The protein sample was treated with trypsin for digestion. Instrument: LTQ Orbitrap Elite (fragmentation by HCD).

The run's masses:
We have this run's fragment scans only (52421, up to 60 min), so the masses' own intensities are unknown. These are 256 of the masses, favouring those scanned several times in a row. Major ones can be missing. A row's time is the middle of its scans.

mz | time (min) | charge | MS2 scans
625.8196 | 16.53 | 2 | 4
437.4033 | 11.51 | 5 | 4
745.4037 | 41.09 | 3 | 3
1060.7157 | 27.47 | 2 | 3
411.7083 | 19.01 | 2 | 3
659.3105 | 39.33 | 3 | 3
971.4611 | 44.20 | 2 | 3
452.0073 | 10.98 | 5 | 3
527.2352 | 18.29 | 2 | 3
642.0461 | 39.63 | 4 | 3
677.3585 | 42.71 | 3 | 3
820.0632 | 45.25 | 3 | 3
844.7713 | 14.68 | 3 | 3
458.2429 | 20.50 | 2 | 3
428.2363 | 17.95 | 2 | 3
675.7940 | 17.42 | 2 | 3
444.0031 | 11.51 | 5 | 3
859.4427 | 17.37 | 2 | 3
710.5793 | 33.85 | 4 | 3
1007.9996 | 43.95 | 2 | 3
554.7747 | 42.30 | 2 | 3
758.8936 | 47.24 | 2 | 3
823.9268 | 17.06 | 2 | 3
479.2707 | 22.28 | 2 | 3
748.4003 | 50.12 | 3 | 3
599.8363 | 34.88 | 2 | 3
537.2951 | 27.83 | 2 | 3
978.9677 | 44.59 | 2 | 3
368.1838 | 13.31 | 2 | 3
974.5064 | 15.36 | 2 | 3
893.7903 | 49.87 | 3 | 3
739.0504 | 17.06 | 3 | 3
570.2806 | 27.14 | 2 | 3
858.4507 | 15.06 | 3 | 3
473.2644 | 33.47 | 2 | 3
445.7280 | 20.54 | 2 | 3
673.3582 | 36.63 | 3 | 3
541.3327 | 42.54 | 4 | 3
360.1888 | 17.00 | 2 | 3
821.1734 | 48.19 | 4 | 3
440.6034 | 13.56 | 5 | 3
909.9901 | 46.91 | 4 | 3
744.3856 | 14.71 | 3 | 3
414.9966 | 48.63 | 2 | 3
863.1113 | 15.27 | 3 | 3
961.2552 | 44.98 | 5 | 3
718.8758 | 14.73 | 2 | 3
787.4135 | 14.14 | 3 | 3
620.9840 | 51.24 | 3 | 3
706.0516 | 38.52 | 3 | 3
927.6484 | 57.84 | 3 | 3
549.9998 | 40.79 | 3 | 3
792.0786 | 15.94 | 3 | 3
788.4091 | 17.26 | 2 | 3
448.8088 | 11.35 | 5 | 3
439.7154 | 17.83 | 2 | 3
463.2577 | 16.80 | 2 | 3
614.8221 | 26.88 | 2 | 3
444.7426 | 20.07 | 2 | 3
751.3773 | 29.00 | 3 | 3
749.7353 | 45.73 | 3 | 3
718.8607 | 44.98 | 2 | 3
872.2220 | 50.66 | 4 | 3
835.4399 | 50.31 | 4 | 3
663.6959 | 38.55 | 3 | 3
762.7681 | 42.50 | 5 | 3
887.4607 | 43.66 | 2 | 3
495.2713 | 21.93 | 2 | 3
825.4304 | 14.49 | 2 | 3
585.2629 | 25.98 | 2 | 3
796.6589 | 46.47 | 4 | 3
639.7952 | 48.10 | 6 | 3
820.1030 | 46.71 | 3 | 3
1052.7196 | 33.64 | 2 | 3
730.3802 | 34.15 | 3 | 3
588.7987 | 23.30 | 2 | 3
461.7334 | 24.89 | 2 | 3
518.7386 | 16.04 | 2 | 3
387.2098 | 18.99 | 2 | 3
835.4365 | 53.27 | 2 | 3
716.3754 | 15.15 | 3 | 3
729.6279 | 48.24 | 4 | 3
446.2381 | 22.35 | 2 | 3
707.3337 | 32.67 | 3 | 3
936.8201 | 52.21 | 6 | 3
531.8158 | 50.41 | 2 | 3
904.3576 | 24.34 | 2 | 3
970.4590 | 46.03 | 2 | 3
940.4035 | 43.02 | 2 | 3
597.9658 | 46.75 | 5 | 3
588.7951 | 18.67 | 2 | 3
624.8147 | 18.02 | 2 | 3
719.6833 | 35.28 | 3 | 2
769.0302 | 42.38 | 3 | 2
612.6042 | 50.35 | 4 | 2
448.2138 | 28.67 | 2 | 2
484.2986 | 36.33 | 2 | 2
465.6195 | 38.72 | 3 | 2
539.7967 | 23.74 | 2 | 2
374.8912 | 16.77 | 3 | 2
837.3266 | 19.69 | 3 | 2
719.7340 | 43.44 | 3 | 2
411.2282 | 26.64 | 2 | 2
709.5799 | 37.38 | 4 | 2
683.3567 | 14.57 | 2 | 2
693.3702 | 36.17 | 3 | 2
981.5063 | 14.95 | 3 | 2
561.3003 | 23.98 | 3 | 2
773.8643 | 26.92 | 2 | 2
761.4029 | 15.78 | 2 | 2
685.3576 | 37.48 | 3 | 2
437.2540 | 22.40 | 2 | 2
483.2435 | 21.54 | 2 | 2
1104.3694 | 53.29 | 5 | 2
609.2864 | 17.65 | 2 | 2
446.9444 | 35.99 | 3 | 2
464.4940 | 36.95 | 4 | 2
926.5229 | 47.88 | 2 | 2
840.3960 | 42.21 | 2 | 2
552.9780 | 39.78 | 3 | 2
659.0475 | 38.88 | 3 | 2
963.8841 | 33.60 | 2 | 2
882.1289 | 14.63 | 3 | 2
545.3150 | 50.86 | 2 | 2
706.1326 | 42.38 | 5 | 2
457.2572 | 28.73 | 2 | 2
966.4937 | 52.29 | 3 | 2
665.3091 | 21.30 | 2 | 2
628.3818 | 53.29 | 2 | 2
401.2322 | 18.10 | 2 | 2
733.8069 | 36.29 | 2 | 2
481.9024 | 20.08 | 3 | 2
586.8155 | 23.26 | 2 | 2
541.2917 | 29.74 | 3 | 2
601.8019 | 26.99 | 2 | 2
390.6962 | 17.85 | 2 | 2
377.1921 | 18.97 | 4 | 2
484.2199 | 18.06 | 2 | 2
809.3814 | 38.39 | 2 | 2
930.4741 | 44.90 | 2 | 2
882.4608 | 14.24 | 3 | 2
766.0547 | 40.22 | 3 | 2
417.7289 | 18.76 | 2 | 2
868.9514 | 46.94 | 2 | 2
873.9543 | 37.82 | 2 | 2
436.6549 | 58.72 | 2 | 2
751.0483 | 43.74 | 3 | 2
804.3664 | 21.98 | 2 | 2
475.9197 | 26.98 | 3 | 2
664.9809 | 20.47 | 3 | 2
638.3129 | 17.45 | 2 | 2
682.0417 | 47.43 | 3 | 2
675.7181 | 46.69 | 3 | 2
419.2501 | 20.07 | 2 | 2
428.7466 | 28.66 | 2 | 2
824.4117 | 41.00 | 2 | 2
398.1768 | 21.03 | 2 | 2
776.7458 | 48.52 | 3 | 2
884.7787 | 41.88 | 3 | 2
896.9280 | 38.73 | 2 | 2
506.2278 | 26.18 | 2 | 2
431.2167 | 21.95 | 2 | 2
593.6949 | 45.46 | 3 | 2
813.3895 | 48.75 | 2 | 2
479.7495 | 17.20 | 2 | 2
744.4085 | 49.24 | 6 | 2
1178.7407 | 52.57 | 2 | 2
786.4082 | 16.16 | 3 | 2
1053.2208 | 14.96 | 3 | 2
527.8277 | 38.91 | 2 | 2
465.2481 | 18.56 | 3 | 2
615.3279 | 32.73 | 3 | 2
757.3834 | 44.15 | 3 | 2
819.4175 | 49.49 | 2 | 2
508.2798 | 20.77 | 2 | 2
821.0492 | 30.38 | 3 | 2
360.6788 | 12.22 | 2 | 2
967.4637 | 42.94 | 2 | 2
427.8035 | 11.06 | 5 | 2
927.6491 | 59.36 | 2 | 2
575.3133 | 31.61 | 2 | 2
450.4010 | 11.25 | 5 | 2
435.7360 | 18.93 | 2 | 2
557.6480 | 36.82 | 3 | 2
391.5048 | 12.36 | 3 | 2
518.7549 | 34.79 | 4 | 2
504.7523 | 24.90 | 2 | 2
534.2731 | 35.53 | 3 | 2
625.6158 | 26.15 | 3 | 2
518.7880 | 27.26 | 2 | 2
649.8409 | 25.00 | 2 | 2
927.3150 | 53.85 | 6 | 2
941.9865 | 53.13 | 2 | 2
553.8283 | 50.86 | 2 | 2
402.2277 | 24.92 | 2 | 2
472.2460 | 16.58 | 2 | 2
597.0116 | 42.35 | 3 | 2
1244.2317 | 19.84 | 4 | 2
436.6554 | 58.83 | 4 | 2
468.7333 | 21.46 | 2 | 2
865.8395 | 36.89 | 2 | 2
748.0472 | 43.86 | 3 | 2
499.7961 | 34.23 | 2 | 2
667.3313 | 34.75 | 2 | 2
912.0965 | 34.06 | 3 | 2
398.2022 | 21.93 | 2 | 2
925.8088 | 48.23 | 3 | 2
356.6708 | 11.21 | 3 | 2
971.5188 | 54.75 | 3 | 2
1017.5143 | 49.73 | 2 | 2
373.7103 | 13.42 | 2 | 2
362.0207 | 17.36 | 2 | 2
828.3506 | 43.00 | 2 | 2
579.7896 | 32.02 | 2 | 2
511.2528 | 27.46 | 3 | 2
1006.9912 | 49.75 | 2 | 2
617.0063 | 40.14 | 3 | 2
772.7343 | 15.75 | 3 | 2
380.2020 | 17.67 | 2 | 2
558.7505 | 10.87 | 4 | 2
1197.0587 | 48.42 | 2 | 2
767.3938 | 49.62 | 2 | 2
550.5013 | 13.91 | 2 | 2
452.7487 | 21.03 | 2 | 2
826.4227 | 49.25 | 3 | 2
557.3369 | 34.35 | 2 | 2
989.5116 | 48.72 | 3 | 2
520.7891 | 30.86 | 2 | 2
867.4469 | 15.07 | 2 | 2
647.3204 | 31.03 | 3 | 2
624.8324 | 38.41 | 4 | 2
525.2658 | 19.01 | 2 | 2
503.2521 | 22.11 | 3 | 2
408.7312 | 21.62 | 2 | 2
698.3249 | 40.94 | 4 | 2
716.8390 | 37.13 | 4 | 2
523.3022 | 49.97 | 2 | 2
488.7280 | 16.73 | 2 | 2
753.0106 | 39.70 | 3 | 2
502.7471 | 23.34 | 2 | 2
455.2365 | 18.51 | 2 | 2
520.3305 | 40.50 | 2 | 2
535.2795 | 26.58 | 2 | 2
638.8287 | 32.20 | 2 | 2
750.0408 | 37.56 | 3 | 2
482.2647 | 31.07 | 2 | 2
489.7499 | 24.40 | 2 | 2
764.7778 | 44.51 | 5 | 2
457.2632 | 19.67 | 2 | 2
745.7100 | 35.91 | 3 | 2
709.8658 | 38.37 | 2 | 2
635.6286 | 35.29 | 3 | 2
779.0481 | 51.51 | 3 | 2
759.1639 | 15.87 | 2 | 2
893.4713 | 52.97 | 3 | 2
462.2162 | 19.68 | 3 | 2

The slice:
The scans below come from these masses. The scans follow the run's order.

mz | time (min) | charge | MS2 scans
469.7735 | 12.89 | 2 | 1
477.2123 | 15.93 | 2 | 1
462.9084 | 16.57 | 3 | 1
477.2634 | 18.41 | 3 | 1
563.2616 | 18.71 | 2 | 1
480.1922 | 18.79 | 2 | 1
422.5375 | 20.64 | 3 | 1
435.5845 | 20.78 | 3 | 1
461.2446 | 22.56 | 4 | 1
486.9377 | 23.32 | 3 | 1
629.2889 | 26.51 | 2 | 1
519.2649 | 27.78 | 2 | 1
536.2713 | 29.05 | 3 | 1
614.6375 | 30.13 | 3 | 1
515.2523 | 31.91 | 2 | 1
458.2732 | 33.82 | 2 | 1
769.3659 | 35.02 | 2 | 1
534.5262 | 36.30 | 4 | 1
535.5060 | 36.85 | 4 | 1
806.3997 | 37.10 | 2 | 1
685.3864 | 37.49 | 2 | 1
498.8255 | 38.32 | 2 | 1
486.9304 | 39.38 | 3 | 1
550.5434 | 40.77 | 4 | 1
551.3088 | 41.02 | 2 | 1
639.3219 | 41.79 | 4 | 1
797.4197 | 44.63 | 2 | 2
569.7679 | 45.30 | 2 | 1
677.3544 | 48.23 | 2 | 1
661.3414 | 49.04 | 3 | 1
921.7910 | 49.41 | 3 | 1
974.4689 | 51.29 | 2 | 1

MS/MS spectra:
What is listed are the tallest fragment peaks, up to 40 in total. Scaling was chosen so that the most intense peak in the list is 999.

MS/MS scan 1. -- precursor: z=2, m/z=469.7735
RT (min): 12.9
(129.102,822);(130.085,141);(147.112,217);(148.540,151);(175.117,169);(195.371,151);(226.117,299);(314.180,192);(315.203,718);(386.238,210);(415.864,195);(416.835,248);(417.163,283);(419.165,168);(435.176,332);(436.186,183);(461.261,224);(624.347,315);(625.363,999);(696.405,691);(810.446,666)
Rank 1: KNAPAAAPAK (0.99)
Ion assignments:
129.102	y1-H2O
130.085	y1-NH3
147.112	y1
226.117	b2-NH3
314.180	b3
315.203	y3
386.238	y4
461.261	precursor-NH3++
624.347	b7
625.363	y7
696.405	y8
810.446	y9

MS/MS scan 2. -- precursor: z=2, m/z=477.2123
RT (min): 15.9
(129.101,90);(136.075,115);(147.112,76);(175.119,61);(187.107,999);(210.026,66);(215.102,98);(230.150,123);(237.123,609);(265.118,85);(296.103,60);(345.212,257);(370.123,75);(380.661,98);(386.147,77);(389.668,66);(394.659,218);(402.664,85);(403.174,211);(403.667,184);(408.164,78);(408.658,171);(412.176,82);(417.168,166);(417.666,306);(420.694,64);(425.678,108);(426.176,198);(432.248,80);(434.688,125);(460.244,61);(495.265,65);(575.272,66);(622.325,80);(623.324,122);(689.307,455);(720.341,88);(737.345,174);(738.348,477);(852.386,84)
Rank 1: TYNDDPTK (0.99)
Ion assignments:
129.101	y1-H2O
136.075	Y immonium
147.112	y1
230.150	y2-H2O
237.123	a2
265.118	b2
345.212	y3
460.244	y4
575.272	y5
689.307	y6
852.386	y7

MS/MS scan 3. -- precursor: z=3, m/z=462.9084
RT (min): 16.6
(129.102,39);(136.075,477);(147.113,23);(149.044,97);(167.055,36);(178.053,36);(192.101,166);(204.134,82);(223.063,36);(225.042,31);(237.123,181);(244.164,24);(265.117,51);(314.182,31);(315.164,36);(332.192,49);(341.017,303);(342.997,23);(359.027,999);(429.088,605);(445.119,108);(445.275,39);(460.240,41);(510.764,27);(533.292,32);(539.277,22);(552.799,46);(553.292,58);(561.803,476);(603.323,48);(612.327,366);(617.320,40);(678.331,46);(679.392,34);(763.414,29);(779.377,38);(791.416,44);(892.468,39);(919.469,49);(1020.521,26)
Rank 1: YTGTERPHLQGK (0.99)
Ion assignments:
129.102	y1-H2O
136.075	Y immonium
147.113	y1
204.134	y2
237.123	a2
265.117	b2
314.182	y3-H2O
315.164	y3-NH3
332.192	y3
445.275	y4
533.292	y9++
552.799	y10-H2O++
553.292	y10-NH3++
561.803	y10++
603.323	y11-H2O++
612.327	y11++
679.392	y6

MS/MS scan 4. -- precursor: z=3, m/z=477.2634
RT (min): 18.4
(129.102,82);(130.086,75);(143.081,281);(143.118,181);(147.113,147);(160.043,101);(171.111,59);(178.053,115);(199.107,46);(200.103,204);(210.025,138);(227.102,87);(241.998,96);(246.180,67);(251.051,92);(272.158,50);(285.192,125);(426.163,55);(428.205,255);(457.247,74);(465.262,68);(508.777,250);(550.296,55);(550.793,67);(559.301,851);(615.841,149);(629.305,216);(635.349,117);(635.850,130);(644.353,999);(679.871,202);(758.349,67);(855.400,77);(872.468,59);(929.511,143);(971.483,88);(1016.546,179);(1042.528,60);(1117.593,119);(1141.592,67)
Rank 1: AAGLTSGSARPNTVK (0.99)
Ion assignments:
129.102	y1-H2O
130.086	y1-NH3
143.081	b2
143.118	GL-CO internal
147.113	y1
171.111	GL internal
200.103	b3
246.180	y2
272.158	GLT internal
465.262	y9++
508.777	y10++
550.296	y11-H2O++
550.793	y11-H2O++ isotope
559.301	y11++
615.841	y12++
635.349	y13-H2O++
635.850	y13-H2O++ isotope
644.353	y13++
679.871	y14++
929.511	y9
1016.546	y10
1117.593	y11

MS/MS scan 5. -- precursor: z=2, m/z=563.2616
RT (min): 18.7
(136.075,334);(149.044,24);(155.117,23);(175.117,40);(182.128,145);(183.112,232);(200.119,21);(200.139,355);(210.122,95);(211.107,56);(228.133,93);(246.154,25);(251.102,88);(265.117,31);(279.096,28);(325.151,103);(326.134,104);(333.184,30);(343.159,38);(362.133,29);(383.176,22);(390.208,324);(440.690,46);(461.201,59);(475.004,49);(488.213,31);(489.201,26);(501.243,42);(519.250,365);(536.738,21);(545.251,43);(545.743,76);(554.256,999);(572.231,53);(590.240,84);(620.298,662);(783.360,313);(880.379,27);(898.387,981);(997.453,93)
Rank 1: QVDYTEGSAR (0.99)
Ion assignments:
136.075	Y immonium
175.117	y1
200.139	a2
210.122	b2-H2O
211.107	b2-NH3
228.133	b2
246.154	y2
251.102	DY-CO internal
265.117	YT internal
279.096	DY internal
325.151	b3-H2O
326.134	b3-NH3
333.184	y3
343.159	b3
383.176	y7-H2O++
390.208	y4
440.690	y8-H2O++
488.213	b4-H2O
489.201	b4-NH3
501.243	y5-H2O
519.250	y5
554.256	precursor-H2O++
590.240	b5-NH3
620.298	y6
783.360	y7
898.387	y8
997.453	y9

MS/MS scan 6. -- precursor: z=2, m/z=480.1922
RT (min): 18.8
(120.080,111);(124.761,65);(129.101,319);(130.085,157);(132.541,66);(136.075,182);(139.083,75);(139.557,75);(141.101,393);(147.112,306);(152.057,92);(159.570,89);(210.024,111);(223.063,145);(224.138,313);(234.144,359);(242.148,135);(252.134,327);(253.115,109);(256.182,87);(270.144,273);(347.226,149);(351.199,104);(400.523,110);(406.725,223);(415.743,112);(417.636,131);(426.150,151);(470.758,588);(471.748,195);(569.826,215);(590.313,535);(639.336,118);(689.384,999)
Rank 1: unidentified

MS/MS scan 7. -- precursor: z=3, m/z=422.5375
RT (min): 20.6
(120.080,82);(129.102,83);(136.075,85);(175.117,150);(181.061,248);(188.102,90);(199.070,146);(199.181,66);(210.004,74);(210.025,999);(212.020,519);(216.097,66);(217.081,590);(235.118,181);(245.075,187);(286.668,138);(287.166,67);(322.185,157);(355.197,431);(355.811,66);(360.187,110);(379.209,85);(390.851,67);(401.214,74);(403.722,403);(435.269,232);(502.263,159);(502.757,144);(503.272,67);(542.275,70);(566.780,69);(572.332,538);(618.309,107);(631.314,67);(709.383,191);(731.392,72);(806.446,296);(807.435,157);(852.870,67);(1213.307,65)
Rank 1: DENTPHHIFR (0.99)
Ion assignments:
120.080	F immonium
175.117	y1
188.102	NT-CO internal
216.097	NT internal
217.081	a2
235.118	PH internal
245.075	b2
286.668	y4++
322.185	y2
355.197	y5++
403.722	y6++
435.269	y3
502.263	y8-H2O++
502.757	y8-NH3++
566.780	y9-H2O++
572.332	y4
709.383	y5
806.446	y6

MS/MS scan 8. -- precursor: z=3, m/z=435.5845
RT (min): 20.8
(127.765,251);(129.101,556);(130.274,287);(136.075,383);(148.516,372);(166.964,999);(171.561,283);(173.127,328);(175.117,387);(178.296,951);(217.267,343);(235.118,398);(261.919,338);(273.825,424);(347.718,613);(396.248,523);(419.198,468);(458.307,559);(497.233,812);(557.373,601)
Rank 1: QAAKDPHVLAVR (0.90)
Ion assignments:
175.117	y1
347.718	y6++
396.248	y7++
458.307	y4
497.233	b5-NH3
557.373	y5

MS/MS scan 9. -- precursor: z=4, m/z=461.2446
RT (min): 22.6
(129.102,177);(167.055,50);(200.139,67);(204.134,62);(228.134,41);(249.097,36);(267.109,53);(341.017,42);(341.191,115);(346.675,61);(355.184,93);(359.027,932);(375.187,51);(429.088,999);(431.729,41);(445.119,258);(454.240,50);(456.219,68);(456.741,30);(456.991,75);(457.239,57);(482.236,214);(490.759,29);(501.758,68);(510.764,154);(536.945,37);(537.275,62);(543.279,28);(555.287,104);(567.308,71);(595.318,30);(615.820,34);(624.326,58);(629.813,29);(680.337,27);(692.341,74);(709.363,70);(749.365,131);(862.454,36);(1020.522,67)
Rank 1: SKEHINIGTIGHVDHGK (0.99)
Ion assignments:
129.102	y1-H2O
204.134	y2
341.191	y3
346.675	y6++
355.184	b6++
375.187	y7++
431.729	y8++
454.240	a4
456.219	y4
456.741	precursor-H2O++++
456.991	precursor-NH3++++
457.239	precursor-NH3++++ isotope
482.236	b4
490.759	b9++
501.758	y10-H2O++
510.764	y10++
537.275	y5-H2O
555.287	y5
567.308	y11++
595.318	b5
615.820	y12-NH3++
624.326	y12++
692.341	y6
709.363	b6
749.365	y7
862.454	y8
1020.522	y10

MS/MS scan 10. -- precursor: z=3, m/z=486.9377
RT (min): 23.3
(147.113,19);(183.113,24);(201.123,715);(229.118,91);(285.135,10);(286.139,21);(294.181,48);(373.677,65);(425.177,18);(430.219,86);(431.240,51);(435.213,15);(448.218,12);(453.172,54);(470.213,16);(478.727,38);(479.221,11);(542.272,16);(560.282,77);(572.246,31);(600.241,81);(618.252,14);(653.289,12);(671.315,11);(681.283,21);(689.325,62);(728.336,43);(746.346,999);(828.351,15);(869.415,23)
Rank 1: no reliable match
A peptide near this m/z would explain some peaks: DLGEEHFK, 2+, precursor 487.73. Ions: y1 147.113, b2 229.118, b3 286.139, y2 294.181, y3 431.240, y4 560.282, b6 681.283, y5 689.325, y6 746.346, b7 828.351

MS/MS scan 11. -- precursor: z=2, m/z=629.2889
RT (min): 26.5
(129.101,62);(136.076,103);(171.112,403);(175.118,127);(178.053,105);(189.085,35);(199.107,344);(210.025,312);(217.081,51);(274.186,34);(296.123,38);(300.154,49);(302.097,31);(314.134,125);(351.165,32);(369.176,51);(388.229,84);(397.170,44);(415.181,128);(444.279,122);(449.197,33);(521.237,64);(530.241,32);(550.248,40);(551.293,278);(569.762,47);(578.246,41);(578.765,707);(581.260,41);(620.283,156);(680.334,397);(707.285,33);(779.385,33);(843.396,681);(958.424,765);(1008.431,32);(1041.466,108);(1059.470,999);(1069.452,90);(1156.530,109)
Rank 1: TPTDYEYNVR (0.99)
Ion assignments:
136.076	Y immonium
171.112	a2
175.118	y1
189.085	TD-CO internal
199.107	b2
217.081	TD internal
274.186	y2
296.123	PTD-H2O internal
300.154	b3
314.134	PTD internal
388.229	y3
397.170	b4-H2O
415.181	b4
521.237	y8-H2O++
530.241	y8++
550.248	a5
551.293	y4
569.762	y9-H2O++
578.246	b5
578.765	y9++
620.283	precursor-H2O++
680.334	y5
707.285	b6
843.396	y6
958.424	y7
1041.466	y8-H2O
1059.470	y8
1156.530	y9

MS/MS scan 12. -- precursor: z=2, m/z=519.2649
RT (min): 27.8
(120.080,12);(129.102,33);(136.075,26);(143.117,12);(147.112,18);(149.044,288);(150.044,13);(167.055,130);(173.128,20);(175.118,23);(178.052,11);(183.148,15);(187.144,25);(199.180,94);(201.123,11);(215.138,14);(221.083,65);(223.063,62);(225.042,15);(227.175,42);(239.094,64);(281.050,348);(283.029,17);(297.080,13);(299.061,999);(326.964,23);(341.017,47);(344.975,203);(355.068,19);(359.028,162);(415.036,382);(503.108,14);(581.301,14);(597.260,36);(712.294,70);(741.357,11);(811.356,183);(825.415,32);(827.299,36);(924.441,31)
Rank 1: IIVDSYGDR (0.90)
Ion assignments:
136.075	Y immonium
175.118	y1
199.180	a2
227.175	b2
597.260	y5
712.294	y6
811.356	y7
924.441	y8

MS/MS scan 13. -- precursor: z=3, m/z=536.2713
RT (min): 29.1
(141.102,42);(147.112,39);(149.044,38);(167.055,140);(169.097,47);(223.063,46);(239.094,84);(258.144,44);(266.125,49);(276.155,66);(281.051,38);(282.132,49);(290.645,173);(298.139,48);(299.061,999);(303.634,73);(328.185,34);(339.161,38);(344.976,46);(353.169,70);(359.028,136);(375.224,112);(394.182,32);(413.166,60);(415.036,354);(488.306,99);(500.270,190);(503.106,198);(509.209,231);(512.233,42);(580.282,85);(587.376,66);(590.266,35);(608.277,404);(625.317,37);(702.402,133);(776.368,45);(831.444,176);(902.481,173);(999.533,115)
Rank 1: AGHQDVPADDVIIEK (0.98)
Ion assignments:
147.112	y1
258.144	y2-H2O
266.125	b3
276.155	y2
328.185	DVI internal
353.169	b7++
394.182	b4
500.270	y9++
509.209	b5
580.282	a6
590.266	b6-H2O
608.277	b6
776.368	b8
831.444	y7
902.481	y8
999.533	y9

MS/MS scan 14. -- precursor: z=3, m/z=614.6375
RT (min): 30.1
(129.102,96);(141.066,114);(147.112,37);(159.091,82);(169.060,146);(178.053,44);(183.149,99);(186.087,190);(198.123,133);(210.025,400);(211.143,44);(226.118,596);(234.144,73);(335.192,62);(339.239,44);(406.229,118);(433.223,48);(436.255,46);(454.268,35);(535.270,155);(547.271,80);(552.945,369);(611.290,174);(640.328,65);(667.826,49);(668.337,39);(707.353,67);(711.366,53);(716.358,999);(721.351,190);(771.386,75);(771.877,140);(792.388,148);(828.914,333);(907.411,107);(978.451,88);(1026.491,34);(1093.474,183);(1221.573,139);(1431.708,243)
Rank 1: ANPQPIKDADAWEATSK (0.99)
Ion assignments:
129.102	y1-H2O
147.112	y1
159.091	W immonium
169.060	b2-NH3
183.149	PI-CO internal
186.087	b2
198.123	PQ-CO internal
211.143	PI internal
226.118	PQ internal
234.144	y2
335.192	y3
339.239	PIK internal
406.229	y4
436.255	PQPI internal
454.268	PIKD internal
535.270	y5
552.945	y15+++
611.290	y11++
640.328	PIKDAD internal
667.826	y12++
707.353	y13-H2O++
716.358	y13++
721.351	y6
771.386	y14-H2O++
771.877	y14-NH3++
792.388	y7
828.914	y15++
907.411	y8
978.451	y9
1093.474	y10
1221.573	y11
1431.708	y13

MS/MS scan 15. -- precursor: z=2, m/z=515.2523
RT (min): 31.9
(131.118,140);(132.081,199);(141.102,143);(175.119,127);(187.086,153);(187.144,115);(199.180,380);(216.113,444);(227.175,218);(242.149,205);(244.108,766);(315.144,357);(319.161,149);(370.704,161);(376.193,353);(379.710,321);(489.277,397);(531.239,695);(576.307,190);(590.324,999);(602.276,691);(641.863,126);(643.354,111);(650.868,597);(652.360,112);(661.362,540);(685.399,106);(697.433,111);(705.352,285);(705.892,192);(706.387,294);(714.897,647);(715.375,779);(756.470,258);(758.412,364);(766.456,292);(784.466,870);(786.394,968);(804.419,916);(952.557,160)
Rank 1: GWAIAPDGDK (0.99)
Ion assignments:
216.113	a2
244.108	b2
315.144	b3
319.161	y3
531.239	y5
602.276	y6
786.394	y8

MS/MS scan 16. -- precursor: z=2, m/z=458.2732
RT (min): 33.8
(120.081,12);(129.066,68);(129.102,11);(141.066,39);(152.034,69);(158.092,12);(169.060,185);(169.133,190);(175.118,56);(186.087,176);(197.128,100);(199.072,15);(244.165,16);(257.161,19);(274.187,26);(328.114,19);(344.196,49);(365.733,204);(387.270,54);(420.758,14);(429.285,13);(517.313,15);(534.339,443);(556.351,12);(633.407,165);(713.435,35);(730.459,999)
Rank 1: GQPVFIVR (0.99)
Ion assignments:
120.081	F immonium
158.092	a2
169.060	b2-NH3
169.133	PV-CO internal
175.118	y1
186.087	b2
197.128	PV internal
257.161	y2-NH3
274.187	y2
344.196	PVF internal
365.733	y6++
387.270	y3
517.313	y4-NH3
534.339	y4
556.351	PVFIV internal
633.407	y5
713.435	y6-NH3
730.459	y6

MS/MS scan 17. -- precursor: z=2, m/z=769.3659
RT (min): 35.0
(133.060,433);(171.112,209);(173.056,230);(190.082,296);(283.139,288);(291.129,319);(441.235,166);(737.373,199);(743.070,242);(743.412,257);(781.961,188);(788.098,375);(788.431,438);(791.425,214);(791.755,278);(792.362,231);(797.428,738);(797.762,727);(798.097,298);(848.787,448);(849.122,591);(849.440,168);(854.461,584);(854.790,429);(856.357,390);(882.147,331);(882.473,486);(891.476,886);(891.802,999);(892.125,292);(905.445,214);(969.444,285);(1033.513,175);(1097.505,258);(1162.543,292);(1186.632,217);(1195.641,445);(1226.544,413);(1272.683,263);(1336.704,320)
Rank 1: TPIEQLSGENFM[+15.9949]R (0.90)
Ion assignments:
171.112	a2
441.235	b4
737.373	precursor-CH4SO++
792.362	y7-CH4SO
856.357	y7
905.445	y8-CH4SO
969.444	y8
1097.505	y9
1162.543	y10-CH4SO
1226.544	y10

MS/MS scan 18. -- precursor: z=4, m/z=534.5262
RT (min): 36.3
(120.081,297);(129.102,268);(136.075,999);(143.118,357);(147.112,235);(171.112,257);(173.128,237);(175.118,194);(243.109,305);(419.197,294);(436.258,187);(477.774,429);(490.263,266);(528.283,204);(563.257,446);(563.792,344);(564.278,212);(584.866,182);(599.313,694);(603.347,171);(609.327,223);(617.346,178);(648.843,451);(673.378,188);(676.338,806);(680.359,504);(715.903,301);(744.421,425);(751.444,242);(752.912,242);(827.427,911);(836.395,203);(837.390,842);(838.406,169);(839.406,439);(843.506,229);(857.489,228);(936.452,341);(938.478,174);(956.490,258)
Rank 1: HPDVNIYVAAVDSHLNDKK (0.90)
Ion assignments:
129.102	y1-H2O
136.075	Y immonium
147.112	y1
490.263	VNIY internal
528.283	y9++
563.257	b5
563.792	y10++
599.313	y11++
648.843	y12++
676.338	b6
839.406	b7
938.478	b8
956.490	y8

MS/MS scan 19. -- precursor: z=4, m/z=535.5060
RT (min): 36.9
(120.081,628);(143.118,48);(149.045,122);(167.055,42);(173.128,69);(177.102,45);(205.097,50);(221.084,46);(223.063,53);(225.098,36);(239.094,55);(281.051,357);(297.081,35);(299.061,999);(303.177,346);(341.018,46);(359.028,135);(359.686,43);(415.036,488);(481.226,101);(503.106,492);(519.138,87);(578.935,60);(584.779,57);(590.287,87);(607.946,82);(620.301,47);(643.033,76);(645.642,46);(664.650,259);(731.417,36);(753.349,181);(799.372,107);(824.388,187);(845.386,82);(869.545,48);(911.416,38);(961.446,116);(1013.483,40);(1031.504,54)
Rank 1: FGISHGFMTTVHAYTADQR (0.99)
Ion assignments:
120.081	F immonium
177.102	a2
205.097	b2
303.177	y2
481.226	y8++
578.935	y15+++
590.287	y5
607.946	y16+++
645.642	y17+++
664.650	y18+++
753.349	y6
799.372	y14++
824.388	y7
911.416	y16++
961.446	y8

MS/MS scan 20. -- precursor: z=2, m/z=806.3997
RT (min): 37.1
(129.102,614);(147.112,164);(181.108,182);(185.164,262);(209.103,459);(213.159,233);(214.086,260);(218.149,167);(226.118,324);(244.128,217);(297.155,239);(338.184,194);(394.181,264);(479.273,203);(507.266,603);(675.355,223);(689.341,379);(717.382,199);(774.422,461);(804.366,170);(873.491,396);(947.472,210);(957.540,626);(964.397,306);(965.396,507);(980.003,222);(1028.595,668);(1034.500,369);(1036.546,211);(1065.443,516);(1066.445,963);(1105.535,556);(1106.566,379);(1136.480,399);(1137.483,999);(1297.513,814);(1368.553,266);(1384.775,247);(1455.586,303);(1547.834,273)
Rank 1: IVFM[+15.9949]ASTEGGVDIEK (0.90)
Ion assignments:
129.102	y1-H2O
147.112	y1
185.164	a2
213.159	b2
507.266	b4
717.382	y7
947.472	y9
1034.500	y10
1105.535	y11
Further peaks fit a co-eluting peptide: GVSAC[+57.0215]ATC[+57.0215]DGFFYR, 2+, precursor 805.84. Ions: b3 244.128, y2 338.184, y5 689.341, y6 804.366, y7 964.397, y8 1065.443, y9 1136.480

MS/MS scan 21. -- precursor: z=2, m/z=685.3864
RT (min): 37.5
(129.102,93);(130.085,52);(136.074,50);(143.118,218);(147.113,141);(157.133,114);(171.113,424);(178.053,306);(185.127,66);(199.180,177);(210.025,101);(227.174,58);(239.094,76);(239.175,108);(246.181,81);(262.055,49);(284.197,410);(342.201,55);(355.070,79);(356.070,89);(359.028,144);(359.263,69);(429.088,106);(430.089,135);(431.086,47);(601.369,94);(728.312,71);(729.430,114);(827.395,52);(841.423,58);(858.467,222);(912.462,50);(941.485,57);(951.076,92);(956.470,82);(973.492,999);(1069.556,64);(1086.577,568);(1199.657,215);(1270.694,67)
Rank 1: VALLDEQNQLVK (0.99)
Ion assignments:
129.102	y1-H2O
130.085	y1-NH3
143.118	a2
147.113	y1
157.133	AL-CO internal
171.113	b2
185.127	AL internal
199.180	LL-CO internal
227.174	LL internal
246.181	y2
284.197	b3
342.201	LLD internal
359.263	y3
601.369	y5
729.430	y6
858.467	y7
956.470	y8-NH3
973.492	y8
1069.556	y9-NH3
1086.577	y9
1199.657	y10
1270.694	y11

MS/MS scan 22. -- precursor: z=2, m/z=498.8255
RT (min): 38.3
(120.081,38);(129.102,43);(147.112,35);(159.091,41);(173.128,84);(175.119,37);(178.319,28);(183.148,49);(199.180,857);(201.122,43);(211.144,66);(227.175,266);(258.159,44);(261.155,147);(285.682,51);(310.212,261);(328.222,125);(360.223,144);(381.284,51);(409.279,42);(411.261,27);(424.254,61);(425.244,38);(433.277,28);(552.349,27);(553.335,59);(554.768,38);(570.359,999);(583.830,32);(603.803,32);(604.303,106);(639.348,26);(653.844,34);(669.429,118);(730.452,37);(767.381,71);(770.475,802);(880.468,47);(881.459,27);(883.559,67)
Rank 1: LITVPIVNK (0.99)
Ion assignments:
129.102	y1-H2O
147.112	y1
173.128	TV-CO internal
183.148	PI-CO internal
199.180	a2
201.122	TV internal
211.144	PI internal
227.175	b2
261.155	y2
285.682	y5++
310.212	b3-H2O
328.222	b3
360.223	y3
409.279	b4-H2O
411.261	ITVP internal
424.254	PIVN internal
433.277	y8-H2O++
553.335	y5-NH3
570.359	y5
669.429	y6
770.475	y7
883.559	y8

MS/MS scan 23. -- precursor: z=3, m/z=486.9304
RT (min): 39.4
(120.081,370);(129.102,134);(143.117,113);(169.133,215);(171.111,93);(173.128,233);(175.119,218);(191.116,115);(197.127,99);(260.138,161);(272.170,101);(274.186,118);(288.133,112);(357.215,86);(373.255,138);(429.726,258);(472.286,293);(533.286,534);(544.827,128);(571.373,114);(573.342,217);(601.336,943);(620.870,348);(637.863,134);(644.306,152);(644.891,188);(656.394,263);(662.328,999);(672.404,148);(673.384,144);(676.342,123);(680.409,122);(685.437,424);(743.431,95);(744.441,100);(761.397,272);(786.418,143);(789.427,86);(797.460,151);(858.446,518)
Rank 1: KLDMIPVEC[+57.0215]VVR (0.99)
Ion assignments:
169.133	PV-CO internal
175.119	y1
197.127	PV internal
274.186	y2
357.215	b3
373.255	y3
429.726	y7++
533.286	y4
573.342	a5
601.336	b5
662.328	y5
761.397	y6
797.460	b7
858.446	y7

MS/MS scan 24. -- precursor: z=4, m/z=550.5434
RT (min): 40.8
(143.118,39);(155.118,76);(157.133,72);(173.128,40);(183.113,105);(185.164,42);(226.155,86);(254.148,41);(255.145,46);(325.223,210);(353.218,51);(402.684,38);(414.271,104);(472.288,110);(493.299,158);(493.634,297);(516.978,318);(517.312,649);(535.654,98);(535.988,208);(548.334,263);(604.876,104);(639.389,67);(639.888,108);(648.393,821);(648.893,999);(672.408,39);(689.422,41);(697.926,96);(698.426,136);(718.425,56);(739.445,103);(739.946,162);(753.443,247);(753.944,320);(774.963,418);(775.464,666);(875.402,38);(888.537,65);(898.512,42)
Rank 1: ALEHHSEAIEALYAHIPGLK (0.60)
Ion assignments:
157.133	a2
402.684	b7++
414.271	y4
718.425	y7-NH3
875.402	b8
898.512	y8

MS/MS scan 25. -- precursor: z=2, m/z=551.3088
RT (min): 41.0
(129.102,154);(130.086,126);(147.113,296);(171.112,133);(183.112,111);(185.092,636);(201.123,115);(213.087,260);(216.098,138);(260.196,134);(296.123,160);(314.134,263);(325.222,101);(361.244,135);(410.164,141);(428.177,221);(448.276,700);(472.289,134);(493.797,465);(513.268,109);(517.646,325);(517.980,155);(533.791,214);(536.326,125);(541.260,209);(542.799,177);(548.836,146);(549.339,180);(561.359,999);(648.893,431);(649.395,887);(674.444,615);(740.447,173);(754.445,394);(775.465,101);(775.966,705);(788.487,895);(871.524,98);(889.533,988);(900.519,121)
Rank 1: DPTNILSTIK (0.99)
Ion assignments:
129.102	y1-H2O
130.086	y1-NH3
147.113	y1
183.112	LS-H2O internal
185.092	a2
201.123	LS internal
213.087	b2
216.098	TN internal
260.196	y2
296.123	b3-H2O
314.134	b3
361.244	y3
410.164	b4-H2O
428.177	b4
448.276	y4
493.797	y9++
513.268	a5
541.260	b5
542.799	precursor-NH3++
561.359	y5
674.444	y6
788.487	y7
871.524	y8-H2O
889.533	y8

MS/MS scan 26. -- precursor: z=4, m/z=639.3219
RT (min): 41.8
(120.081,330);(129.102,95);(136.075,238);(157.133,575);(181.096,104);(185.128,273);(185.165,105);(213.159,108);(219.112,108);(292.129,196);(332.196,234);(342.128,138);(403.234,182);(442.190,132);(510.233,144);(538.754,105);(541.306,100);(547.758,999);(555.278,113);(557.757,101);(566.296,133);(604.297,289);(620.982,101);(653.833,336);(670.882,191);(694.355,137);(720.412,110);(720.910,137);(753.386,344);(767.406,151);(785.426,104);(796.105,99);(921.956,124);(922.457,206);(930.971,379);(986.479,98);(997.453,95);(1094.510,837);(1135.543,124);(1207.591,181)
Rank 1: ALFAYQPTENIVLPEDPDKEHK (0.99)
Ion assignments:
120.081	F immonium
129.102	y1-H2O
136.075	Y immonium
157.133	a2
185.128	b2
185.165	IV-CO internal
213.159	IV internal
219.112	FA internal
292.129	YQ internal
332.196	b3
342.128	PED internal
403.234	b4
442.190	PTEN internal
510.233	FAYQ internal
538.754	y9-H2O++
541.306	y4
547.758	y9++
555.278	PTENI internal
566.296	b5
604.297	y10++
620.982	y16+++
653.833	y11++
694.355	b6
753.386	y6
921.956	y16-H2O++
922.457	y16-NH3++
930.971	y16++
986.479	y17-NH3++
997.453	y8
1094.510	y9
1135.543	b10
1207.591	y10

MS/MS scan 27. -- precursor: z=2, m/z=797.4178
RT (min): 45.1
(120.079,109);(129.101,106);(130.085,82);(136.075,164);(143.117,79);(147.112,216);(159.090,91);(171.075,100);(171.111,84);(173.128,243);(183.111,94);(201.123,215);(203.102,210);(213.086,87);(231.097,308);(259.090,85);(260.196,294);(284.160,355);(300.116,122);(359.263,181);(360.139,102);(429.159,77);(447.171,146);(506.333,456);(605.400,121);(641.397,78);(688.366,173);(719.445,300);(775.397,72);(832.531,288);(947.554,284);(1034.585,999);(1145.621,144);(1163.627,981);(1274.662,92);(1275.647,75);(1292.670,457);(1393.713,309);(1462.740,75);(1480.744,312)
Rank 1: ISTEESDLNVFVIK (0.99)
Ion assignments:
120.079	F immonium
129.101	y1-H2O
130.085	y1-NH3
147.112	y1
173.128	a2
183.111	b2-H2O
201.123	b2
203.102	TE-CO internal
213.086	TE-H2O internal
231.097	TE internal
259.090	EE internal
260.196	y2
284.160	b3-H2O
359.263	y3
360.139	TEE internal
447.171	STEE internal
506.333	y4
605.400	y5
719.445	y6
832.531	y7
947.554	y8
1034.585	y9
1145.621	y10-H2O
1163.627	y10
1274.662	y11-H2O
1275.647	y11-NH3
1292.670	y11
1393.713	y12
1462.740	y13-H2O
1480.744	y13

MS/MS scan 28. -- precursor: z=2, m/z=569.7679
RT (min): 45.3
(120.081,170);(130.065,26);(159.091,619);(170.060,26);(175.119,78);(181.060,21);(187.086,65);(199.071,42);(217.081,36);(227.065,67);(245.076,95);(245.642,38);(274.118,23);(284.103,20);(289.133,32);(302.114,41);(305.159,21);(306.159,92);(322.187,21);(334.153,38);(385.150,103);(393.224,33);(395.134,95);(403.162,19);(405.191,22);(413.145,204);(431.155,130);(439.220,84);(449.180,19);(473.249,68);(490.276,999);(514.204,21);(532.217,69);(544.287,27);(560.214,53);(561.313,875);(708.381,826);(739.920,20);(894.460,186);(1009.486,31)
Rank 1: EDWFAPAFR (0.99)
Ion assignments:
120.081	F immonium
159.091	W immonium
175.119	y1
217.081	a2
227.065	b2-H2O
245.076	b2
245.642	y4++
274.118	DW-CO internal
302.114	DW internal
305.159	y2-NH3
306.159	WF-CO internal
322.187	y2
334.153	WF internal
393.224	y3
403.162	a3
405.191	WFA internal
413.145	b3-H2O
431.155	b3
439.220	y7-NH3++
449.180	DWF internal
473.249	y4-NH3
490.276	y4
544.287	y5-NH3
560.214	b4-H2O
561.313	y5
708.381	y6
894.460	y7
1009.486	y8

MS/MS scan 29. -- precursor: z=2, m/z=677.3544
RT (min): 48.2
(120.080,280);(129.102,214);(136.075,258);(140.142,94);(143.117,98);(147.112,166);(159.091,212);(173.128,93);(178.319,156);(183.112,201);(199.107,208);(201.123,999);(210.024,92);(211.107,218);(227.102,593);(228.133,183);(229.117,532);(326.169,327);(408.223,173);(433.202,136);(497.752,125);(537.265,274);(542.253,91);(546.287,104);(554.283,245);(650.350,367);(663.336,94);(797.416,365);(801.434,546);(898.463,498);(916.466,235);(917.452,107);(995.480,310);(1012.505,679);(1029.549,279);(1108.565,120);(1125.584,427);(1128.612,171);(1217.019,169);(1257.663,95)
Rank 1: EVINTFLENFK (0.99)
Ion assignments:
120.080	F immonium
129.102	y1-H2O
147.112	y1
201.123	a2
211.107	b2-H2O
228.133	IN internal
229.117	b2
408.223	y3
497.752	y8-H2O++
537.265	y4
650.350	y5
797.416	y6
898.463	y7
995.480	y8-NH3
1012.505	y8
1108.565	y9-NH3
1125.584	y9

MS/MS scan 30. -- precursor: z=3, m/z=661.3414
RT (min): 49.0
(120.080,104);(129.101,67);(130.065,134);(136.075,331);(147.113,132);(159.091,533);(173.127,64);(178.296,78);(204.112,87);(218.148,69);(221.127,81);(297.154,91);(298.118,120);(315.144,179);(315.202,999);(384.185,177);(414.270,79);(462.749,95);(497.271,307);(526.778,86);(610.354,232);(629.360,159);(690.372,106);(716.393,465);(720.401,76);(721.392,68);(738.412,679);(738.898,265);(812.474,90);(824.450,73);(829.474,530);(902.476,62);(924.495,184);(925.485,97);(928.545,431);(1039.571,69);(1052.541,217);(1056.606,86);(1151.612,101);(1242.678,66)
Rank 1: N[+0.9840]GYAVPHININNLEWVK (0.65)
Ion assignments:
129.101	y1-H2O
136.075	Y immonium
147.113	y1
159.091	W immonium
690.372	y11++
738.898	y12++
902.476	y7
925.485	y16-NH3++
1242.678	y10

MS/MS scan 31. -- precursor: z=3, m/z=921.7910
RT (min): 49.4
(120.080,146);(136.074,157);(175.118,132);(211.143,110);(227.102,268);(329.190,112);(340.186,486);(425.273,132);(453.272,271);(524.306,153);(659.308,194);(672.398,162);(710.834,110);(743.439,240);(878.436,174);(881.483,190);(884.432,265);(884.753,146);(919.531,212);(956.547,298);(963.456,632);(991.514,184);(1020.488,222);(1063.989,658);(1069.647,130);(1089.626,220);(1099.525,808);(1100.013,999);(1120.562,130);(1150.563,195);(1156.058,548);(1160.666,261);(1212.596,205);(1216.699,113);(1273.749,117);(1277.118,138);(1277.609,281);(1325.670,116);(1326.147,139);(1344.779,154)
Rank 1: IPELLASNPSYVFFSARPDSNEGPR (0.90)
Ion assignments:
120.080	F immonium
136.074	Y immonium
175.118	y1
211.143	b2
227.102	PE internal
329.190	y3
340.186	b3
425.273	a4
453.272	b4
524.306	PELLA internal
659.308	y6
963.456	y17++
1020.488	y18++
1063.989	y19++
1099.525	y20++
1156.058	y21++
1212.596	y22++
1277.118	y23++
1277.609	y23++ isotope

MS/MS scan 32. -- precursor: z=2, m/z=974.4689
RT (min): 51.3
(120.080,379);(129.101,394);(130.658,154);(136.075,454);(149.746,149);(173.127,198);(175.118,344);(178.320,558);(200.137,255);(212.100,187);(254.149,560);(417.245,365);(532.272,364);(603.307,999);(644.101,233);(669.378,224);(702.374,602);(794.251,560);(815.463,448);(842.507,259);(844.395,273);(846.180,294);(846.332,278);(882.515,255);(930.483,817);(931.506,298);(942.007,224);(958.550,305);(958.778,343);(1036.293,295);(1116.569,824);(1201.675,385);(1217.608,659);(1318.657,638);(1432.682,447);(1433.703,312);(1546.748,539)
Rank 1: ASLENNTTWDLVADLER as its M+1 isotope (0.85); or ASLENN[+0.9840]TTWDLVADLER (0.10); or ASLEN[+0.9840]NTTWDLVADLER (0.05)
Ion assignments (best match):
175.118	y1
254.149	b3-H2O
417.245	y3
532.272	y4
603.307	y5
702.374	y6
815.463	y7
930.483	y8
1116.569	y9
1217.608	y10
1318.657	y11
1432.682	y12
1546.748	y13

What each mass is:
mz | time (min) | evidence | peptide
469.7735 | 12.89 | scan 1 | KNAPAAAPAK
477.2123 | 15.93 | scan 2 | TYNDDPTK
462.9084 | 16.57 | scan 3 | YTGTERPHLQGK
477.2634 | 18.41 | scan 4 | AAGLTSGSARPNTVK
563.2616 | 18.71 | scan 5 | QVDYTEGSAR
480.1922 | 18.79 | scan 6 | unlabelled
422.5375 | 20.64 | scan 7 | DENTPHHIFR
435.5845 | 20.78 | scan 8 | QAAKDPHVLAVR
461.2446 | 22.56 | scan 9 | SKEHINIGTIGHVDHGK
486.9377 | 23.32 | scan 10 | unlabelled
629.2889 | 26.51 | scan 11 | TPTDYEYNVR
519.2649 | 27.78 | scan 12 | IIVDSYGDR
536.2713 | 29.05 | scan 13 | AGHQDVPADDVIIEK
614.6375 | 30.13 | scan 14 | ANPQPIKDADAWEATSK
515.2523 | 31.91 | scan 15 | GWAIAPDGDK
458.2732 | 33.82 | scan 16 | GQPVFIVR
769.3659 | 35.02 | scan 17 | TPIEQLSGENFM[+15.9949]R
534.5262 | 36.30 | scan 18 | HPDVNIYVAAVDSHLNDKK
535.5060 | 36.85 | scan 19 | FGISHGFMTTVHAYTADQR
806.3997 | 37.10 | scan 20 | IVFM[+15.9949]ASTEGGVDIEK
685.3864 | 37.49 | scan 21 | VALLDEQNQLVK
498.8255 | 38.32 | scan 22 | LITVPIVNK
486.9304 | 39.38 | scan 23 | KLDMIPVEC[+57.0215]VVR
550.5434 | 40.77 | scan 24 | ALEHHSEAIEALYAHIPGLK (uncertain)
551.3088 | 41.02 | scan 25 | DPTNILSTIK
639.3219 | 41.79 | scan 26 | ALFAYQPTENIVLPEDPDKEHK
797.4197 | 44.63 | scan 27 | ISTEESDLNVFVIK
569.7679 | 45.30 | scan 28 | EDWFAPAFR
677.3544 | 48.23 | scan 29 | EVINTFLENFK
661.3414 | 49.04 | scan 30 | N[+0.9840]GYAVPHININNLEWVK (uncertain)
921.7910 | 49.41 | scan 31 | IPELLASNPSYVFFSARPDSNEGPR
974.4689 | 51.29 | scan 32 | ASLENNTTWDLVADLER as its M+1 isotope